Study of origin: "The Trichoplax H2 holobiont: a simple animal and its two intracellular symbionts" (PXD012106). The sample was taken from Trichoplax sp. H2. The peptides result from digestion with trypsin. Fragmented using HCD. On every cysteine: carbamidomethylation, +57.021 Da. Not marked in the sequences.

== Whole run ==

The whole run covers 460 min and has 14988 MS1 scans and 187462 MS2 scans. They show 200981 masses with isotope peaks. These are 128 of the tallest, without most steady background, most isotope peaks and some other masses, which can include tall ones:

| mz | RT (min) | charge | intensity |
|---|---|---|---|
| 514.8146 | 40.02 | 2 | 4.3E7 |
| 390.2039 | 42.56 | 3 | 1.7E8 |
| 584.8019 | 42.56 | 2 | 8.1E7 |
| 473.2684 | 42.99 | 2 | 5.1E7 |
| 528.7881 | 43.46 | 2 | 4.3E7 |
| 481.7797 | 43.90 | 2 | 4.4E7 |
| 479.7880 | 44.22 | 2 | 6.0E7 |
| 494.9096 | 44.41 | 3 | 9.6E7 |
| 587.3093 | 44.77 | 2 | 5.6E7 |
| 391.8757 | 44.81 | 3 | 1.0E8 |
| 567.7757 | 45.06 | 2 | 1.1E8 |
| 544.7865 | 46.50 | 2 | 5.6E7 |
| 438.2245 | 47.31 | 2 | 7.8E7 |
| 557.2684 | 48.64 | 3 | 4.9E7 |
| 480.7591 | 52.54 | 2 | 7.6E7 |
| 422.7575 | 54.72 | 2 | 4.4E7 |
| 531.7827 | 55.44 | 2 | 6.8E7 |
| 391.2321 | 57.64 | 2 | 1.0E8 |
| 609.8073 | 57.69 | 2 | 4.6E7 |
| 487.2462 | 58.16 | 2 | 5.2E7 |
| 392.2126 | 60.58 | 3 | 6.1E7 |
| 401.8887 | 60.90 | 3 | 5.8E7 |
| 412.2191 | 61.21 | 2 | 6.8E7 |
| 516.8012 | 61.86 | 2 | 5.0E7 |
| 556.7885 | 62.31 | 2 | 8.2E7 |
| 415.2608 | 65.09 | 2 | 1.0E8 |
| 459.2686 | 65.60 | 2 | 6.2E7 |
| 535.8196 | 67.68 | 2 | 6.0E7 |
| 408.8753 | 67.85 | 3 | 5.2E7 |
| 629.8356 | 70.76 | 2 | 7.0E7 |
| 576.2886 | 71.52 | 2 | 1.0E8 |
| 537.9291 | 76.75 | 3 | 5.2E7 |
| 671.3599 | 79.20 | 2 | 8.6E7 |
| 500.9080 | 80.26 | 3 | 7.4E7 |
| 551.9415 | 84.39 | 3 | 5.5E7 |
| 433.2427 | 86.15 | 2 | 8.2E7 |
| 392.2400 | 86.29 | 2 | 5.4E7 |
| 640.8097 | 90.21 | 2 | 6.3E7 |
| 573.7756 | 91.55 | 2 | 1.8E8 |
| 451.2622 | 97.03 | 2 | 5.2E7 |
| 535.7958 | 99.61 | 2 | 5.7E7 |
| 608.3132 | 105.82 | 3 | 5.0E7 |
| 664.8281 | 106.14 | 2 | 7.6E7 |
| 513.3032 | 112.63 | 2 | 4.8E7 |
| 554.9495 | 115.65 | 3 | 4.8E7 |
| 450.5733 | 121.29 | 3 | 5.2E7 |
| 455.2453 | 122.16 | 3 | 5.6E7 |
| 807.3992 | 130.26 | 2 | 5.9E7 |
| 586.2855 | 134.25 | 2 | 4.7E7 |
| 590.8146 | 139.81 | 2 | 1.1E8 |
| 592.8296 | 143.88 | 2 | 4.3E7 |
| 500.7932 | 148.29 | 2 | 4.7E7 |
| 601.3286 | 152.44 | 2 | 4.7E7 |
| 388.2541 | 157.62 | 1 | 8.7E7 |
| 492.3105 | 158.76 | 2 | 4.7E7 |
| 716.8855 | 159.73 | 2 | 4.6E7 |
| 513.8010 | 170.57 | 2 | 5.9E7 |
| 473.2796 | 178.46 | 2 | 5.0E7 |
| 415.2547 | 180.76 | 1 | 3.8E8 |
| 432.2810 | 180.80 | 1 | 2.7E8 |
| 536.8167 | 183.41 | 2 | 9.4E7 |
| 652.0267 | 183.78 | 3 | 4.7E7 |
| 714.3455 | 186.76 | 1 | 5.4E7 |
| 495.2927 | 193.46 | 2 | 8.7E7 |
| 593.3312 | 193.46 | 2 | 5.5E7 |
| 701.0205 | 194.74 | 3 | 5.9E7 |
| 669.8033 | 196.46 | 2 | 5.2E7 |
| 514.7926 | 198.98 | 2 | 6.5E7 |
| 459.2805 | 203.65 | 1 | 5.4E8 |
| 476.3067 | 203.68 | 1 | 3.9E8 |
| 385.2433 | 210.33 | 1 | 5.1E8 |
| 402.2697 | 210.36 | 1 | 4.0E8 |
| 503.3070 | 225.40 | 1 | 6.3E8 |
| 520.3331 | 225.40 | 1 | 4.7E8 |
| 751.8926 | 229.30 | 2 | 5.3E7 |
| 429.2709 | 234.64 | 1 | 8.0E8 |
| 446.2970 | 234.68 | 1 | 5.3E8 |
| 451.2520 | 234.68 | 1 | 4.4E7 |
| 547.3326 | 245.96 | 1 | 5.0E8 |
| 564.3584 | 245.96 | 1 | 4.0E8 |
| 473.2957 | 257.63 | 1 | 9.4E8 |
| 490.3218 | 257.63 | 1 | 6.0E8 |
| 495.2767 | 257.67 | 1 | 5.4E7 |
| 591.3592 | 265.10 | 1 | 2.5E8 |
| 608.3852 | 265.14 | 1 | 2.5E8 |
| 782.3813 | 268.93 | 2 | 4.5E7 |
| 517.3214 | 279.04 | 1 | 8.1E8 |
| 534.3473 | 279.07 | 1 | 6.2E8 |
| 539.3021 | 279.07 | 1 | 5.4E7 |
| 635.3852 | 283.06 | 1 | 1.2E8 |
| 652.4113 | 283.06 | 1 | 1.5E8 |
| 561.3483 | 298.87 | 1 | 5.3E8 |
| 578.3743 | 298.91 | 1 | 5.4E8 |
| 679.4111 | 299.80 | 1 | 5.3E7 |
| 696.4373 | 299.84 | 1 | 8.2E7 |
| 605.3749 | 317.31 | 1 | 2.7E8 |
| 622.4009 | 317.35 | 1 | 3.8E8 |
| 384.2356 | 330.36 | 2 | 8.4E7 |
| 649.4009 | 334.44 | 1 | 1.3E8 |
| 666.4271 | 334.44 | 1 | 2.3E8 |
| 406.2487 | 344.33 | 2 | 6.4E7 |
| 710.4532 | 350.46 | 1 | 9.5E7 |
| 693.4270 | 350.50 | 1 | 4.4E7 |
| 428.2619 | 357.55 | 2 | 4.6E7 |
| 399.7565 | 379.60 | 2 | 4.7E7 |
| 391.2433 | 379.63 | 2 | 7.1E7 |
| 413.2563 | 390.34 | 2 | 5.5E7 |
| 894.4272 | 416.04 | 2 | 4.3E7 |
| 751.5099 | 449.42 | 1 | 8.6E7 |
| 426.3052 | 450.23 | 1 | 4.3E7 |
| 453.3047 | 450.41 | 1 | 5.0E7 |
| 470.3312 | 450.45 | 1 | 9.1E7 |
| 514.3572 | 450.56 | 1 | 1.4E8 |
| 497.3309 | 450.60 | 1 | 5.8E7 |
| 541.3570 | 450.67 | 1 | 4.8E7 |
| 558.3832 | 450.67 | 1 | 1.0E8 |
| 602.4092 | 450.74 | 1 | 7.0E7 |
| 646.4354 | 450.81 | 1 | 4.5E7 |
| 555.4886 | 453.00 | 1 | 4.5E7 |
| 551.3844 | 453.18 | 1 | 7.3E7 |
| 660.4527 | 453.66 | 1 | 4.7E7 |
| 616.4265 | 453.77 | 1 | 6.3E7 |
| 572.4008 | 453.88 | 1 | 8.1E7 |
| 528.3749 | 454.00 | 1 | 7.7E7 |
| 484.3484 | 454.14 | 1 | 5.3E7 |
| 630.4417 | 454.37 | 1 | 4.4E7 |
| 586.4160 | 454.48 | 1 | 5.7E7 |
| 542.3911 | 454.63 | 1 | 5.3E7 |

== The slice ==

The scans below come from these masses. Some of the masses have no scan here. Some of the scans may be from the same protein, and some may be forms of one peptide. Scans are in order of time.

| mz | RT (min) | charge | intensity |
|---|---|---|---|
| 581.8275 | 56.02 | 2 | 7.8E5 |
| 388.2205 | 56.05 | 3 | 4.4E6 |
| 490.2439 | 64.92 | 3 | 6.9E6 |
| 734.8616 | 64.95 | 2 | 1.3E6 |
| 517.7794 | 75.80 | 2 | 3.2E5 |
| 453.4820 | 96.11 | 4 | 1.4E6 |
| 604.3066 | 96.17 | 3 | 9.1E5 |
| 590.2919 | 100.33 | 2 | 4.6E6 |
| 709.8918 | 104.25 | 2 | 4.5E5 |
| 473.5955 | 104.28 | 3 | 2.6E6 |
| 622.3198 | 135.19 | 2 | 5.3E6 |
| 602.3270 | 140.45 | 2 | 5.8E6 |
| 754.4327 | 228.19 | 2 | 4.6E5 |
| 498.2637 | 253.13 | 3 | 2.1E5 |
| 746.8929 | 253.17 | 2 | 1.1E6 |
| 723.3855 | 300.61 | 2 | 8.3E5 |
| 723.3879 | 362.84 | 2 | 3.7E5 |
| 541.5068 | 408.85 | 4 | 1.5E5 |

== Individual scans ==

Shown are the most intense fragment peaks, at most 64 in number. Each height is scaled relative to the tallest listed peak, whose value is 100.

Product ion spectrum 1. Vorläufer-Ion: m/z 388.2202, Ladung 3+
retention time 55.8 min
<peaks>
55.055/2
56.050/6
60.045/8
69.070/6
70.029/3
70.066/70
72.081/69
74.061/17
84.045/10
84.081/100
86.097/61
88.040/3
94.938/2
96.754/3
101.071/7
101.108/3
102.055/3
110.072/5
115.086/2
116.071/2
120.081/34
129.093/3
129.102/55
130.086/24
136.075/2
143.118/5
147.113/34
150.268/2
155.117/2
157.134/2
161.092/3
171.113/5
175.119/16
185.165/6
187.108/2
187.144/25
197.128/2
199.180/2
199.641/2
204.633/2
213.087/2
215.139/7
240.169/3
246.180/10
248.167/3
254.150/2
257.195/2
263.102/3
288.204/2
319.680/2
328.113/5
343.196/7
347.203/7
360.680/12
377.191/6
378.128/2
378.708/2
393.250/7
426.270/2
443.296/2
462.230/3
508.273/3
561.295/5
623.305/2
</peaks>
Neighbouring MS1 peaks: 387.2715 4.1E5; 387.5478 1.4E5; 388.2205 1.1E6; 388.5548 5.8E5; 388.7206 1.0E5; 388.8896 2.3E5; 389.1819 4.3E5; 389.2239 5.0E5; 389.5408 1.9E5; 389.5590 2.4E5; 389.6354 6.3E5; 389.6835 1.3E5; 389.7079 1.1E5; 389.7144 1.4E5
Peak annotations: 147.11 is y1 +K, 74.06 is y1++, 246.18 is y2 +V, 393.25 is y3 +F, 197.13 is y3++, 508.27 is y4 +D, 623.31 is y5 +D, 360.68 is y6++ +P, 257.20 is b2 +KK, 129.10 is b2++, 443.30 is b4 +VS, 130.09 is y1-NH3, 240.17 is b2-NH3, 426.27 is b4-NH3, 319.68 is b6-NH3++, 377.19 is b7-NH3++, 101.11 is a1, 187.11 is internal-VS, 213.09 is internal-PD, 263.10 is internal-DF, 328.11 is internal-PDD, 378.13 is internal-DDF, 60.05 is imm. S, 70.07 is imm. P, 72.08 is imm. V, 84.08 is imm. K-NH3, 88.04 is imm. D, 120.08 is imm. F
Proposed peptide: KKVSPDDFVK, high, 99%
Protein: Hydroxymethylglutaryl-CoA synthase (TRIADDRAFT_27878, B3S1Q3, Trichoplax adhaerens)

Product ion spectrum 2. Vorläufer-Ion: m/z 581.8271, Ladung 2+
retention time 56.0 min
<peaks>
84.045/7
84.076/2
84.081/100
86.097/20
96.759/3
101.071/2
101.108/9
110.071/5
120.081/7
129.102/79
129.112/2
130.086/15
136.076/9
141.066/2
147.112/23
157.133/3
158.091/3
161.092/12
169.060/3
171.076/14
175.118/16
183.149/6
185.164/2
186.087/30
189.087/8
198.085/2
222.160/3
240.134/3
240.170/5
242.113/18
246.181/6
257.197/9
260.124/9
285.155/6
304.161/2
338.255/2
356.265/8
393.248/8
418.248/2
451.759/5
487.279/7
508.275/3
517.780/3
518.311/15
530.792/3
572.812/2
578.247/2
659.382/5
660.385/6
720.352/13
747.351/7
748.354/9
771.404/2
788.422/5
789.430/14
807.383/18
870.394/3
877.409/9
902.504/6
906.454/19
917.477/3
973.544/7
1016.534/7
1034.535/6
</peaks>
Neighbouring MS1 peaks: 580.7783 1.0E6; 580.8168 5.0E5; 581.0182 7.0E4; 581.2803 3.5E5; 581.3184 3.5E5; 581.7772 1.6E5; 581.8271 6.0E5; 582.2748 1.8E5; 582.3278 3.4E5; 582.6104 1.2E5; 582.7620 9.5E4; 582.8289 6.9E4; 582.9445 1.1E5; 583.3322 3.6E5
Same neutral mass as scan 1, in a different charge state and at about the same time. The peaks in common include scan 1's b2, y1, y2, y3 and y4.
Peak annotations: 147.11 is y1 +K, 246.18 is y2 +V, 393.25 is y3 +F, 508.28 is y4 +D, 720.35 is y6 +PD, 807.38 is y7 +S, 906.45 is y8 +V, 1034.54 is y9 +K, 517.78 is y9++, 257.20 is b2 +KK, 356.27 is b3 +V, 917.48 is b8, 1016.53 is b9 +V, 129.10 is y1-H2O, 130.09 is y1-NH3, 240.17 is b2-NH3, 338.26 is b3-H2O, 101.11 is a1, 572.81 is prec-H2O++, 84.08 is imm. K-NH3, 120.08 is imm. F
Proposed peptide: KKVSPDDFVK, high, 99%
Protein: Hydroxymethylglutaryl-CoA synthase (TRIADDRAFT_27878, B3S1Q3, Trichoplax adhaerens)

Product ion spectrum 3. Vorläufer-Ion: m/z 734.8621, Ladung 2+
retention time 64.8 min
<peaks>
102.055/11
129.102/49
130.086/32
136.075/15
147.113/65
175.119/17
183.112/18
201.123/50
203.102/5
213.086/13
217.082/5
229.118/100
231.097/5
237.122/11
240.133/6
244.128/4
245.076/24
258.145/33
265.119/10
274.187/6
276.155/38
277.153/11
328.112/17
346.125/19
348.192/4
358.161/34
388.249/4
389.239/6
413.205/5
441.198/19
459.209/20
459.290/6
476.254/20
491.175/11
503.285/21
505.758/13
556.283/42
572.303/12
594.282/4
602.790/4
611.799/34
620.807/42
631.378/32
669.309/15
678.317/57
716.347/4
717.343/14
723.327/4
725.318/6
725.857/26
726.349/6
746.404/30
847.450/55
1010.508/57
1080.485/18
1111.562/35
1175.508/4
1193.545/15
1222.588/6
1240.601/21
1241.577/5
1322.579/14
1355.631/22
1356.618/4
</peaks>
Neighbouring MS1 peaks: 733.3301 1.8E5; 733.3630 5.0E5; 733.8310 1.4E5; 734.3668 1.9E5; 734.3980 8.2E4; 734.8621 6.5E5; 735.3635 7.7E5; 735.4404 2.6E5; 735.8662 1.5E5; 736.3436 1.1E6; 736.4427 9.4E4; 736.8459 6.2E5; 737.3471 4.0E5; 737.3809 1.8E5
Peak annotations: 147.11 is y1 +K, 276.16 is y2 +E, 389.24 is y3 +I, 503.29 is y4 +N, 631.38 is y5 +K, 746.40 is y6 +D, 847.45 is y7 +T, 1010.51 is y8 +Y, 505.76 is y8++, 1111.56 is y9 +T, 556.28 is y9++, 1240.60 is y10 +E, 620.81 is y10++, 1355.63 is y11 +D, 678.32 is y11++, 229.12 is b2 +ID, 358.16 is b3 +E, 459.21 is b4 +T, 723.33 is b6 +YT, 1080.49 is b9 +DKN, 129.10 is y1-H2O, 130.09 is y1-NH3, 258.15 is y2-H2O, 1222.59 is y10-H2O, 611.80 is y10-H2O++, 669.31 is y11-H2O++, 441.20 is b4-H2O, 201.12 is a2, 725.86 is prec-H2O++, 726.35 is prec-NH3++, 203.10 is internal-ET-CO, 213.09 is internal-ET-H2O, 217.08 is internal-TD, 231.10 is internal-ET, 237.12 is internal-TY-CO, 244.13 is internal-DK, 245.08 is internal-DE, 265.12 is internal-TY, 328.11 is internal-DET-H2O, 346.13 is internal-DET, 102.06 is imm. E, 136.08 is imm. Y
Proposed peptide: IDETYTDKNIEK, high, 99%
Protein: Hydroxymethylglutaryl-CoA synthase (TRIADDRAFT_27878, B3S1Q3, Trichoplax adhaerens)

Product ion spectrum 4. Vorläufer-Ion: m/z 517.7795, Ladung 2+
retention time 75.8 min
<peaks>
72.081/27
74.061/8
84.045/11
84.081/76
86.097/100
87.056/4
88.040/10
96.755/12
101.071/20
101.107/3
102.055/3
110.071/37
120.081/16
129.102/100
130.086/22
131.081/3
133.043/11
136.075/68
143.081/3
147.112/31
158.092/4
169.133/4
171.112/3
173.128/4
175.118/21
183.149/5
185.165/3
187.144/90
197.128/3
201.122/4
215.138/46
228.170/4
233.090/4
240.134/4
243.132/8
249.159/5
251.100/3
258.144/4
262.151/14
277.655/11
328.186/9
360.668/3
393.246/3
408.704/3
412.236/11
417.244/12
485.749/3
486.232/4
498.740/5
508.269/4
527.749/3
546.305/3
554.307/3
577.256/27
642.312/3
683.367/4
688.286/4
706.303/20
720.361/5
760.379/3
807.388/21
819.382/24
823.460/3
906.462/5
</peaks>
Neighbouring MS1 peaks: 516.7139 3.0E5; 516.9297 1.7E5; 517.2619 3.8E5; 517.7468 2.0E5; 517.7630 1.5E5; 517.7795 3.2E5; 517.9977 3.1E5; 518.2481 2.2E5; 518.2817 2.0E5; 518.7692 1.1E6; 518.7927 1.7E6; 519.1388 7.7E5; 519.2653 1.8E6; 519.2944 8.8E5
Relative to scan 1, this peptide measures about 128.09 Da lighter. Recurring here: scan 1's y1, y3 and y4.
Peak annotations: 147.11 is y1 +K, 393.25 is y3 +FV, 508.27 is y4 +D, 720.36 is y6 +PD, 807.39 is y7 +S, 906.46 is y8 +V, 228.17 is b2 +KV, 642.31 is b6, 129.10 is y1-H2O, 130.09 is y1-NH3, 101.11 is a1, 72.08 is imm. V, 84.08 is imm. K-NH3, 88.04 is imm. D, 120.08 is imm. F
Proposed peptide: KVSPDDFVK, fairly high, 90%
Protein: Hydroxymethylglutaryl-CoA synthase (TRIADDRAFT_27878, B3S1Q3, Trichoplax adhaerens)

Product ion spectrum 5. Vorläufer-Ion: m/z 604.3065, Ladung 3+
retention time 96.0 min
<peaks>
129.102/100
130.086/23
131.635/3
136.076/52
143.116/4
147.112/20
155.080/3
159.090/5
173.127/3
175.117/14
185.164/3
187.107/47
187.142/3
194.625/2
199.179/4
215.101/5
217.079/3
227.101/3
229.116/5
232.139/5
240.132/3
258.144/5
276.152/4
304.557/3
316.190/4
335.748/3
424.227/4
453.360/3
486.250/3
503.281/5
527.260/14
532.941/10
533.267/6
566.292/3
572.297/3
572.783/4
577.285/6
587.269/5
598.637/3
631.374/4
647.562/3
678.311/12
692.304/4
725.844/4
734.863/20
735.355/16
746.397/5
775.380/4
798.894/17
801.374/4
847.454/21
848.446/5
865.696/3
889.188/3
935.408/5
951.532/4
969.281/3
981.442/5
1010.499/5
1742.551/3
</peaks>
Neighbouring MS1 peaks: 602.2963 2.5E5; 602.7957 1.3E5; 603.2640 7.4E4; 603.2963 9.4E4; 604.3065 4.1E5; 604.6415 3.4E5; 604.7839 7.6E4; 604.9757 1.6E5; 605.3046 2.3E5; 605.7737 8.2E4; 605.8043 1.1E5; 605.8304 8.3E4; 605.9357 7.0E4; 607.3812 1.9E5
Compared with scan 3, this peptide measures about 342.19 Da heavier. The peaks in common include that scan's y1, y2, y4, y5, y6, y7, y8 and y11++.
Peak annotations: 147.11 is y1 +K, 276.15 is y2 +E, 503.28 is y4 +NI, 631.37 is y5 +K, 316.19 is y5++, 746.40 is y6 +D, 847.45 is y7 +T, 424.23 is y7++, 1010.50 is y8 +Y, 678.31 is y11++ +DET, 734.86 is y12++ +I, 798.89 is y13++ +K, 532.94 is y13+++, 848.45 is y14++ +V, 215.10 is b2 +DV, 533.27 is b9++, 129.10 is y1-H2O, 130.09 is y1-NH3, 258.14 is y2-H2O, 486.25 is y4-NH3, 725.84 is y12-H2O++, 187.11 is a2, 598.64 is prec-NH3+++, 217.08 is internal-TD, 229.12 is internal-ID, 136.08 is imm. Y
Proposed peptide: DVKIDETYTDKNIEK, high, 99%
Protein: Hydroxymethylglutaryl-CoA synthase (TRIADDRAFT_27878, B3S1Q3, Trichoplax adhaerens)

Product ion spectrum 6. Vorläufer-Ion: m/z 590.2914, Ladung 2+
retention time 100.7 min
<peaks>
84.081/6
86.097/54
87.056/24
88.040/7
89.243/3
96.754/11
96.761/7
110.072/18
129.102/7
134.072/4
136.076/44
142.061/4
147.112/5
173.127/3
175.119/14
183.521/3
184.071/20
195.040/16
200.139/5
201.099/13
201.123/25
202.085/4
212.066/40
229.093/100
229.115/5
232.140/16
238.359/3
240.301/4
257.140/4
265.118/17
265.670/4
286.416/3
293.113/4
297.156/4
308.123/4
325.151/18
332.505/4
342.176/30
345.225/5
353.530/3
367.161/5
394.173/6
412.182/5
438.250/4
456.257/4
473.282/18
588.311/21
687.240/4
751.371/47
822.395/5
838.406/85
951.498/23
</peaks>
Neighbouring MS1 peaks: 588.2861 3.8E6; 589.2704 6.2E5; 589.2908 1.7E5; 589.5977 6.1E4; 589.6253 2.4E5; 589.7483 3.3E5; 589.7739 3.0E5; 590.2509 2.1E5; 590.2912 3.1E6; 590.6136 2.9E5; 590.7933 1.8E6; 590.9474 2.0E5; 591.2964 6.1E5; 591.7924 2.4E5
Peak annotations: 175.12 is y1 +R, 232.14 is y2 +G, 345.23 is y3 +I, 473.28 is y4 +Q, 588.31 is y5 +D, 751.37 is y6 +Y, 838.41 is y7 +S, 951.50 is y8 +L, 229.09 is b2 +NN, 342.18 is b3 +L, 456.26 is y4-NH3, 212.07 is b2-NH3, 325.15 is b3-NH3, 412.18 is b4-NH3, 87.06 is a1, 201.10 is a2, 173.13 is internal-LS-CO, 201.12 is internal-LS, 86.10 is imm. L/I, 88.04 is imm. D, 136.08 is imm. Y
Proposed peptide: NNLSYDQIGR, high, 99%
Protein: Hydroxymethylglutaryl-CoA synthase (TRIADDRAFT_27878, B3S1Q3, Trichoplax adhaerens)

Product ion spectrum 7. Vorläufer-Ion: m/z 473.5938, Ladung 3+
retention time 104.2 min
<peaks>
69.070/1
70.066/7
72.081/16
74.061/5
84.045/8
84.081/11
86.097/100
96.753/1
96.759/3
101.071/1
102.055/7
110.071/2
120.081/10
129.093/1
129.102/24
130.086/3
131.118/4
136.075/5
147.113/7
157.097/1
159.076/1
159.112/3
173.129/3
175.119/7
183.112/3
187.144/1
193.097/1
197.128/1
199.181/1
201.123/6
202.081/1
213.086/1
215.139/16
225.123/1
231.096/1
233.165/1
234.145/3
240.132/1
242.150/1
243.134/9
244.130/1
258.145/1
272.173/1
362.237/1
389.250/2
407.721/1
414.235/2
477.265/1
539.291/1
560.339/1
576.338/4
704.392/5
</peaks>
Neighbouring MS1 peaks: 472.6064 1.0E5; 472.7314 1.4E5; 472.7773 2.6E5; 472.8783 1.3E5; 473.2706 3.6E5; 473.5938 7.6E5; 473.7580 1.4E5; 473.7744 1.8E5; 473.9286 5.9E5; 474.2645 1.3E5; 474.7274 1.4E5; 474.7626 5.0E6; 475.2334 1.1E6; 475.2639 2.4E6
Peak annotations: 147.11 is y1 +K, 74.06 is y1++, 234.15 is y2 +S, 362.24 is y3 +K, 477.27 is y4 +D, 576.34 is y5 +V, 539.29 is y10++, 243.13 is b2 +LE, 129.10 is y1-H2O, 130.09 is y1-NH3, 225.12 is b2-H2O, 215.14 is a2, 157.10 is internal-VG, 159.08 is internal-GT, 213.09 is internal-TE-H2O, 231.10 is internal-TE, 240.13 is internal-VGT-H2O, 244.13 is internal-DK, 258.15 is internal-VGT, 72.08 is imm. V, 84.05 is imm. E-H2O, 84.08 is imm. K-NH3, 86.10 is imm. L/I, 102.06 is imm. E
Proposed peptide: LEVGTETIVDKSK, high, 98%
Protein: Hydroxymethylglutaryl-CoA synthase (TRIADDRAFT_27878, B3S1Q3, Trichoplax adhaerens)

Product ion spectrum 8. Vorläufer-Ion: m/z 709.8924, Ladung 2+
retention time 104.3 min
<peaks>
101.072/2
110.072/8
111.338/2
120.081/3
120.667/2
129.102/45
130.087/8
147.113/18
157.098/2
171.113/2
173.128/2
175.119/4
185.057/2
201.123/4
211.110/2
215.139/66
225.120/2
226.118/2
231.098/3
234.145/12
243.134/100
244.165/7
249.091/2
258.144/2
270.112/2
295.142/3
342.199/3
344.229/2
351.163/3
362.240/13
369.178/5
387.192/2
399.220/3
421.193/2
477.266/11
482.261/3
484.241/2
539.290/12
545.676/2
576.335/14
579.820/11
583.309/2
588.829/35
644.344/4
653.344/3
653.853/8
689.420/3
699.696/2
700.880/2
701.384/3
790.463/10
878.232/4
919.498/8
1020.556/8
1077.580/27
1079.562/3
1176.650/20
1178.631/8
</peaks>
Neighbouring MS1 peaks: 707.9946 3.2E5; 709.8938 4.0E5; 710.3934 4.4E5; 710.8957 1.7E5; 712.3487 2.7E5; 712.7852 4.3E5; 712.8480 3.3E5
Same neutral mass as scan 7, at another charge and at about the same time. Shared peaks include scan 7's b2, y1, y2, y3, y4, y5 and y10++.
Peak annotations: 147.11 is y1 +K, 234.15 is y2 +S, 362.24 is y3 +K, 477.27 is y4 +D, 576.34 is y5 +V, 689.42 is y6 +I, 790.46 is y7 +T, 919.50 is y8 +E, 1020.56 is y9 +T, 1077.58 is y10 +G, 539.29 is y10++, 1176.65 is y11 +V, 588.83 is y11++, 653.34 is y12++ +E, 243.13 is b2 +LE, 342.20 is b3 +V, 399.22 is b4 +G, 129.10 is y1-H2O, 130.09 is y1-NH3, 344.23 is y3-H2O, 579.82 is y11-H2O++, 644.34 is y12-H2O++, 225.12 is b2-H2O, 482.26 is b5-H2O, 215.14 is a2, 700.88 is prec-H2O++, 701.38 is prec-NH3++, 157.10 is internal-VG, 231.10 is internal-TE, 258.14 is internal-VGT
Proposed peptide: LEVGTETIVDKSK, high, 99%
Protein: Hydroxymethylglutaryl-CoA synthase (TRIADDRAFT_27878, B3S1Q3, Trichoplax adhaerens)

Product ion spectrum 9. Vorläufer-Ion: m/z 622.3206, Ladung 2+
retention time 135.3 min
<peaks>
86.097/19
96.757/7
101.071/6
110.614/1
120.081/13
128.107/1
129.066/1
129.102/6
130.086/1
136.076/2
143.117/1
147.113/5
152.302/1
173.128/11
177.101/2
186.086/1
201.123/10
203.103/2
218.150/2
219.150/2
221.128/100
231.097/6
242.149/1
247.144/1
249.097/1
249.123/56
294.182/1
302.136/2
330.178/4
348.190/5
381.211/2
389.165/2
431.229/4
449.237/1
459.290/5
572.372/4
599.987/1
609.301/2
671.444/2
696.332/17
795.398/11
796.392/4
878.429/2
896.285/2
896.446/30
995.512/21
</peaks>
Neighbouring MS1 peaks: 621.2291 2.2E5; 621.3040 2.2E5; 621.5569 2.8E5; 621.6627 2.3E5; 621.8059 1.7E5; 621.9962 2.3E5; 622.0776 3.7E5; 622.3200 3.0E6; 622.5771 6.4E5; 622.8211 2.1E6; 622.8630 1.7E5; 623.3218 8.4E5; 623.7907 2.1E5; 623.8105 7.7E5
Peak annotations: 147.11 is y1 +K, 294.18 is y2 +F, 381.21 is y3 +S, 609.30 is y5 +NN, 696.33 is y6 +S, 795.40 is y7 +V, 896.45 is y8 +T, 995.51 is y9 +V, 249.12 is b2 +TF, 348.19 is b3 +V, 449.24 is b4 +T, 129.10 is y1-H2O, 130.09 is y1-NH3, 878.43 is y8-H2O, 330.18 is b3-H2O, 431.23 is b4-H2O, 221.13 is a2, 173.13 is internal-VT-CO, 201.12 is internal-VT, 219.15 is internal-FV-CO, 247.14 is internal-FV, 120.08 is imm. F
Proposed peptide: TFVTVSNNSFK, high, 99%
Protein: Hydroxymethylglutaryl-CoA synthase (TRIADDRAFT_27878, B3S1Q3, Trichoplax adhaerens)

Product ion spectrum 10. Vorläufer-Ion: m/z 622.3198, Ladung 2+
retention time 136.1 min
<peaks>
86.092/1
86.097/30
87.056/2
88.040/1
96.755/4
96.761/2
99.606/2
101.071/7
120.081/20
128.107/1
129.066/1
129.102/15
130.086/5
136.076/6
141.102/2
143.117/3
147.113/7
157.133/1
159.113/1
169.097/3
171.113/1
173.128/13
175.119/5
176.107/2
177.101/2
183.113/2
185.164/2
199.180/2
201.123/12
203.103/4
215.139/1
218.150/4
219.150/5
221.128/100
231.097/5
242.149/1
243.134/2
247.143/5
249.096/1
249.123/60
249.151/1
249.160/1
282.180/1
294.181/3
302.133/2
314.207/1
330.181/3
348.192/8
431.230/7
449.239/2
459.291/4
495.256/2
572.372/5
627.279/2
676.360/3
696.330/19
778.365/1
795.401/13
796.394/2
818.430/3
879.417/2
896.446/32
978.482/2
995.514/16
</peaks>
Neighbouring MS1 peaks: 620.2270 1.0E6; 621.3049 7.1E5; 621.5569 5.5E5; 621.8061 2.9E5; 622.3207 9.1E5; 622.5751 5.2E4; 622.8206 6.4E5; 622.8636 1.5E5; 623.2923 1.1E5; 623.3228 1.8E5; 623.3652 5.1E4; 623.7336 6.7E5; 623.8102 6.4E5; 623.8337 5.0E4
The same precursor as scan 9. Recurring here: scan 9's b3, b4, y1, y2, y6, y7, y8 and y9.
Peak annotations: 147.11 is y1 +K, 294.18 is y2 +F, 495.26 is y4 +NS, 696.33 is y6 +SN, 795.40 is y7 +V, 896.45 is y8 +T, 995.51 is y9 +V, 249.12 is b2 +TF, 348.19 is b3 +V, 449.24 is b4 +T, 129.10 is y1-H2O, 130.09 is y1-NH3, 778.37 is y7-NH3, 879.42 is y8-NH3, 978.48 is y9-NH3, 330.18 is b3-H2O, 431.23 is b4-H2O, 221.13 is a2, 173.13 is internal-VT-CO, 183.11 is internal-VT-H2O, 201.12 is internal-VT, 219.15 is internal-FV-CO, 247.14 is internal-FV, 87.06 is imm. N, 120.08 is imm. F
Proposed peptide: TFVTVSNNSFK, high, 99%
Protein: Hydroxymethylglutaryl-CoA synthase (TRIADDRAFT_27878, B3S1Q3, Trichoplax adhaerens)

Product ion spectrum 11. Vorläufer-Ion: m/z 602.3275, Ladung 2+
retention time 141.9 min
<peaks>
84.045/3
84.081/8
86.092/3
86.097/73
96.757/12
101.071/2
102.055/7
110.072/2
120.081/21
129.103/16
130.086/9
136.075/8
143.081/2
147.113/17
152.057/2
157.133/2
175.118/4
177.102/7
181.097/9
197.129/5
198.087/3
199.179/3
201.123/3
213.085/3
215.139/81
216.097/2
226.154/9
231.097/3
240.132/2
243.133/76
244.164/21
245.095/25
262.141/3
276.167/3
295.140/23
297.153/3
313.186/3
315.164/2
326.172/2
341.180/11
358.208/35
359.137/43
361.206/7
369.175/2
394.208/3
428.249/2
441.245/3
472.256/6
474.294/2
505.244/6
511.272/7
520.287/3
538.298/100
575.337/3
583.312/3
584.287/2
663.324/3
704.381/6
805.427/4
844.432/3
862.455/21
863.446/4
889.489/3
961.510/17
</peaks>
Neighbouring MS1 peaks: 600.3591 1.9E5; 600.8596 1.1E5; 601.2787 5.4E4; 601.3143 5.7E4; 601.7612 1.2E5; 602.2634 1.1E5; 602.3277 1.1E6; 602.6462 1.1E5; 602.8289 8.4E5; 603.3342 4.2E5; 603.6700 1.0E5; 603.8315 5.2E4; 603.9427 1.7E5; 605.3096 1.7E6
Against scan 7, this peptide measures about 215.12 Da lighter. The peaks in common include scan 7's b2 and y1. Moved by the same mass: that scan's y4 to 262.14 (y2 here).
Peak annotations: 147.11 is y1 +K, 262.14 is y2 +D, 361.21 is y3 +V, 474.29 is y4 +I, 575.34 is y5 +T, 704.38 is y6 +E, 805.43 is y7 +T, 862.46 is y8 +G, 961.51 is y9 +V, 243.13 is b2 +LE, 129.10 is y1-H2O, 130.09 is y1-NH3, 394.21 is y7-H2O++, 844.43 is y8-H2O, 472.26 is y9-H2O++, 215.14 is a2, 213.09 is internal-TE-H2O, 231.10 is internal-TE, 84.05 is imm. E-H2O, 84.08 is imm. K-NH3, 86.10 is imm. L/I, 102.06 is imm. E
Proposed peptide: LEVGTETIVDK, high, 99%
Protein: Hydroxymethylglutaryl-CoA synthase (TRIADDRAFT_27878, B3S1Q3, Trichoplax adhaerens)

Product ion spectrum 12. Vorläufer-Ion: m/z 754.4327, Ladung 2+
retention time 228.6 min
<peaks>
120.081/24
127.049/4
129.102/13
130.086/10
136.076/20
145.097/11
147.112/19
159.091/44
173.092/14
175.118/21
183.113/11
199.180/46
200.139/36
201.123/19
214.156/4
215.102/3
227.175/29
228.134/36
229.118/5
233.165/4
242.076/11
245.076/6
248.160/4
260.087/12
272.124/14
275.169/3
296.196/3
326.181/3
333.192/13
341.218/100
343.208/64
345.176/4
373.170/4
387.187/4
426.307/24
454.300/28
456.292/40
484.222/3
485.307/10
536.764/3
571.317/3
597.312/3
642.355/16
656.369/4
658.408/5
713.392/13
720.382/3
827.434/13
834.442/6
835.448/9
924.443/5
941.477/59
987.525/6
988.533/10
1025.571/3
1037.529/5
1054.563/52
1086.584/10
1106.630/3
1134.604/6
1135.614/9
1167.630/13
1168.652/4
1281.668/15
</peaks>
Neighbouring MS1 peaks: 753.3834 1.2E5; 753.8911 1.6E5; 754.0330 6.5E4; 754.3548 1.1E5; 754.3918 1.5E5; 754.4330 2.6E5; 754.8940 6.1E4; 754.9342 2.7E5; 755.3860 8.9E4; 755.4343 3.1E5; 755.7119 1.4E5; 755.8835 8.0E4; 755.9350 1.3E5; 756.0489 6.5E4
Peak annotations: 175.12 is y1 +R, 343.21 is y3 +PA, 456.29 is y4 +I, 571.32 is y5 +D, 642.36 is y6 +A, 713.39 is y7 +A, 827.43 is y8 +N, 941.48 is y9 +N, 1054.56 is y10 +I, 227.18 is b2 +LI, 341.22 is b3 +N, 454.30 is b4 +I, 326.18 is y3-NH3, 924.44 is y9-NH3, 1037.53 is y10-NH3, 199.18 is a2, 426.31 is a4, 200.14 is internal-IN-CO, 201.12 is internal-DI-CO, 228.13 is internal-IN, 229.12 is internal-DI
Proposed peptide: LINIINNAADIPAR, high, 99%
Protein: Hydroxymethylglutaryl-CoA synthase (TRIADDRAFT_27878, B3S1Q3, Trichoplax adhaerens)
Probable second peptide in the scan: GSDIFGGNTPLSITK (2+, m/z 753.89): 147.11 is y1, 248.16 is y2, 260.09 is b3, 373.17 is b4, 658.41 is y6, 1134.60 is y11

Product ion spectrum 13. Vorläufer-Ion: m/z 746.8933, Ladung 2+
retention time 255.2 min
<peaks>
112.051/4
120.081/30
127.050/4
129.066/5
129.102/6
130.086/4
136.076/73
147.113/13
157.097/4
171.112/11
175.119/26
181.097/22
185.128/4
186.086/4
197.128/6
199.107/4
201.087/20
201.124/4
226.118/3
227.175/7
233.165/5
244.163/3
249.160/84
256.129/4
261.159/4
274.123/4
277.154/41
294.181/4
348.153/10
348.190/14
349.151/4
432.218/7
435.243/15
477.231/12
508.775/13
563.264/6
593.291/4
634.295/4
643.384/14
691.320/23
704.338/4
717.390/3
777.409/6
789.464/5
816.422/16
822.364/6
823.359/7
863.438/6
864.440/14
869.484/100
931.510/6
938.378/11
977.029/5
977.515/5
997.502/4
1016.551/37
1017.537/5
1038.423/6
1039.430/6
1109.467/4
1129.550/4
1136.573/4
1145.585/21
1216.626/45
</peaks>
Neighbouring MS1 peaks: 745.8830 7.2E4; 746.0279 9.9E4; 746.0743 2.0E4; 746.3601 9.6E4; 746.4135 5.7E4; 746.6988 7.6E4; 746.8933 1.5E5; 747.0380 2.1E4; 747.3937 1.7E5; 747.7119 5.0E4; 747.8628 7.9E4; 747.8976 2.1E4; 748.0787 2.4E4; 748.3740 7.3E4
Peak annotations: 175.12 is y1 +R, 643.38 is y5, 869.48 is y7 +PE, 435.24 is y7++, 1016.55 is y8 +F, 508.78 is y8++, 1145.59 is y9 +E, 1216.63 is y10 +A, 277.15 is b2 +YI, 348.19 is b3 +A, 477.23 is b4 +E, 249.16 is a2, 185.13 is internal-IA, 201.09 is internal-AE, 348.15 is internal-AEF, 120.08 is imm. F, 136.08 is imm. Y
Proposed peptide: YIAEFPELQNLR, high, 99%
Protein: Hydroxymethylglutaryl-CoA synthase (TRIADDRAFT_27878, B3S1Q3, Trichoplax adhaerens)

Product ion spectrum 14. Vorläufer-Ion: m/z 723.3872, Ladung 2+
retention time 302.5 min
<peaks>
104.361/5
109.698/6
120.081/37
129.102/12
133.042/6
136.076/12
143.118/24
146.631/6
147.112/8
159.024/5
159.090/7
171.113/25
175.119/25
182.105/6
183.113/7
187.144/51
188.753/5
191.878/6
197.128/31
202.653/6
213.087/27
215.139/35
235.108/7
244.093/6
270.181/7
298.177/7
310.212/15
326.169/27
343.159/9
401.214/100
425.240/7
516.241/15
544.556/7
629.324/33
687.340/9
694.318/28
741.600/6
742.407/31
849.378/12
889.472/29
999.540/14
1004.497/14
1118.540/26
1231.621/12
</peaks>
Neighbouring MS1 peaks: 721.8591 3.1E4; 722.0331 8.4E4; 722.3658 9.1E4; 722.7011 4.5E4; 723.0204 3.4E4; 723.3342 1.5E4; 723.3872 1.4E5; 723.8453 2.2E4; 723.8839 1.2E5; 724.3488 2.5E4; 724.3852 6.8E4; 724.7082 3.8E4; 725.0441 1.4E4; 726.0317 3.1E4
Peak annotations: 175.12 is y1 +R, 401.21 is y3 +PE, 516.24 is y4 +D, 629.32 is y5 +I, 742.41 is y6 +L, 889.47 is y7 +F, 1004.50 is y8 +D, 1118.54 is y9 +N, 1231.62 is y10 +L, 215.14 is b2 +IT, 197.13 is b2-H2O, 310.21 is b3-H2O, 425.24 is b4-NH3, 687.34 is b6-NH3, 187.14 is a2, 213.09 is internal-DP, 326.17 is internal-IDP, 343.16 is internal-LND, 120.08 is imm. F
Proposed peptide: ITLNDFLIDPER, high, 99%
Protein: Hydroxymethylglutaryl-CoA synthase (TRIADDRAFT_27878, B3S1Q3, Trichoplax adhaerens)

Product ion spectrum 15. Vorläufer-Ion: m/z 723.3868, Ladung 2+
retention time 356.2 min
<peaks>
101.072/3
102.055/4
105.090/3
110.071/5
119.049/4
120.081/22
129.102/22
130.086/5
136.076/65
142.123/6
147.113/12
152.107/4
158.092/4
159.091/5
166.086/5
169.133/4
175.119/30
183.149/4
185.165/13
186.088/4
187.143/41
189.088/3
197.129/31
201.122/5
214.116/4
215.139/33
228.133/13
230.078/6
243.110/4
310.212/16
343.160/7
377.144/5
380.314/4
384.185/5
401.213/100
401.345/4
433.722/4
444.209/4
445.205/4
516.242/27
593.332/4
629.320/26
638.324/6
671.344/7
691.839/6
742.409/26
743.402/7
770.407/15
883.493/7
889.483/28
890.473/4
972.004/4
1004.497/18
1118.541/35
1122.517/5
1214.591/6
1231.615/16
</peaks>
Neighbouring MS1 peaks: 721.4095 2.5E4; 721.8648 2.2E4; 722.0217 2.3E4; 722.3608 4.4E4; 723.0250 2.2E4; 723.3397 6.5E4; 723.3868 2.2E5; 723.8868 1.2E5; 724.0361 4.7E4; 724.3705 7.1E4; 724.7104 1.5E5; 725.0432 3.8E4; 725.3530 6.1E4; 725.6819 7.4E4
The same precursor as scan 14, but 54 min later. Recurring here: scan 14's y3, y4, y5, y6, y7, y8, y9 and y10.
Peak annotations: 175.12 is y1 +R, 401.21 is y3 +PE, 516.24 is y4 +D, 629.32 is y5 +I, 742.41 is y6 +L, 889.48 is y7 +F, 1004.50 is y8 +D, 1118.54 is y9 +N, 1231.62 is y10 +L, 215.14 is b2 +IT, 158.09 is y1-NH3, 384.19 is y3-NH3, 1214.59 is y10-NH3, 197.13 is b2-H2O, 310.21 is b3-H2O, 187.14 is a2, 228.13 is internal-LN, 230.08 is internal-ND, 343.16 is internal-LND, 377.14 is internal-NDF, 444.21 is internal-TLND, 102.06 is imm. E, 120.08 is imm. F
Proposed peptide: ITLNDFLIDPER, high, 99%
Protein: Hydroxymethylglutaryl-CoA synthase (TRIADDRAFT_27878, B3S1Q3, Trichoplax adhaerens)

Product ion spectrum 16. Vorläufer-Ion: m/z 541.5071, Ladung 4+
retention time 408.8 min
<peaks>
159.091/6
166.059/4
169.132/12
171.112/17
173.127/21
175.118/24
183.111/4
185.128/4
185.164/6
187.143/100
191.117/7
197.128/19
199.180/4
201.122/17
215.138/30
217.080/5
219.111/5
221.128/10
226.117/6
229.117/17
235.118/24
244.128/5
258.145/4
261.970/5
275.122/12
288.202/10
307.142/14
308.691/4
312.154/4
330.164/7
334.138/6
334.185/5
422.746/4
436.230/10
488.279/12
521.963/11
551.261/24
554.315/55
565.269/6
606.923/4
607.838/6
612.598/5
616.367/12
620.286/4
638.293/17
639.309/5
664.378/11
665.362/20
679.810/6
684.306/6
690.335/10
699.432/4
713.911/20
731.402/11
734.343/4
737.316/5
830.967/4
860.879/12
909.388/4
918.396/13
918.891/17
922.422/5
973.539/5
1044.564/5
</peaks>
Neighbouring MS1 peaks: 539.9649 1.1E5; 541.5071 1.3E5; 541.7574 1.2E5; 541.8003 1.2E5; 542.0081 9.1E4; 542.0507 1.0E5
Peak annotations: 307.14 is y2 +CK, 551.26 is y4 +PF, 638.29 is y5 +S, 922.42 is y7 +FH, 860.88 is y13++, 918.40 is y14++ +D, 612.60 is y14+++, 215.14 is b2 +IT, 620.29 is y5-H2O, 909.39 is y14-H2O++, 197.13 is b2-H2O, 187.14 is a2, 312.15 is internal-TLD-H2O, 330.16 is internal-TLD, 918.89 is y14++ isotope
Proposed peptide: ITLDTFDKFCFHSPFCK, fairly high, 90%
Protein: Hydroxymethylglutaryl-CoA synthase (TRIADDRAFT_27878, B3S1Q3, Trichoplax adhaerens)

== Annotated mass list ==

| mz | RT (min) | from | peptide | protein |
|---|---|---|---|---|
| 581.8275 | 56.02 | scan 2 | KKVSPDDFVK | Hydroxymethylglutaryl-CoA synthase (B3S1Q3) |
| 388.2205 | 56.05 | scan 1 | KKVSPDDFVK | Hydroxymethylglutaryl-CoA synthase (B3S1Q3) |
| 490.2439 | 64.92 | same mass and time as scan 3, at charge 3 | IDETYTDKNIEK | Hydroxymethylglutaryl-CoA synthase (B3S1Q3) |
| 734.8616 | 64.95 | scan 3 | IDETYTDKNIEK | Hydroxymethylglutaryl-CoA synthase (B3S1Q3) |
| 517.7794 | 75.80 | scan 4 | KVSPDDFVK | Hydroxymethylglutaryl-CoA synthase (B3S1Q3) |
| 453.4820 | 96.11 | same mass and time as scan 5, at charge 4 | DVKIDETYTDKNIEK | Hydroxymethylglutaryl-CoA synthase (B3S1Q3) |
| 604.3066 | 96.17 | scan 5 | DVKIDETYTDKNIEK | Hydroxymethylglutaryl-CoA synthase (B3S1Q3) |
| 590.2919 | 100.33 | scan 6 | NNLSYDQIGR | Hydroxymethylglutaryl-CoA synthase (B3S1Q3) |
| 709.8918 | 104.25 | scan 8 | LEVGTETIVDKSK | Hydroxymethylglutaryl-CoA synthase (B3S1Q3) |
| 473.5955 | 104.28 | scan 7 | LEVGTETIVDKSK | Hydroxymethylglutaryl-CoA synthase (B3S1Q3) |
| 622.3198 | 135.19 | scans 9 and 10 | TFVTVSNNSFK | Hydroxymethylglutaryl-CoA synthase (B3S1Q3) |
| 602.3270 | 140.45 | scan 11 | LEVGTETIVDK | Hydroxymethylglutaryl-CoA synthase (B3S1Q3) |
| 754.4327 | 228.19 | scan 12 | LINIINNAADIPAR | Hydroxymethylglutaryl-CoA synthase (B3S1Q3) |
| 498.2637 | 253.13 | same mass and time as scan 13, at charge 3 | YIAEFPELQNLR | Hydroxymethylglutaryl-CoA synthase (B3S1Q3) |
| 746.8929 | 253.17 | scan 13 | YIAEFPELQNLR | Hydroxymethylglutaryl-CoA synthase (B3S1Q3) |
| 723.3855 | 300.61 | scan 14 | ITLNDFLIDPER | Hydroxymethylglutaryl-CoA synthase (B3S1Q3) |
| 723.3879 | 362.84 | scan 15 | ITLNDFLIDPER | Hydroxymethylglutaryl-CoA synthase (B3S1Q3) |
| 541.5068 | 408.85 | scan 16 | ITLDTFDKFCFHSPFCK | Hydroxymethylglutaryl-CoA synthase (B3S1Q3) |

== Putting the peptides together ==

- Scans 1, 2, 3, 4, 5, 6, 7, 8, 9, 10, 11, 12, 13, 14, 15 and 16: 12 peptides of Hydroxymethylglutaryl-CoA synthase (TRIADDRAFT_27878, B3S1Q3, Trichoplax adhaerens). These scans cover residues 76-98, 244-260, 269-318, 387-400 and 405-414 of its 466 residues.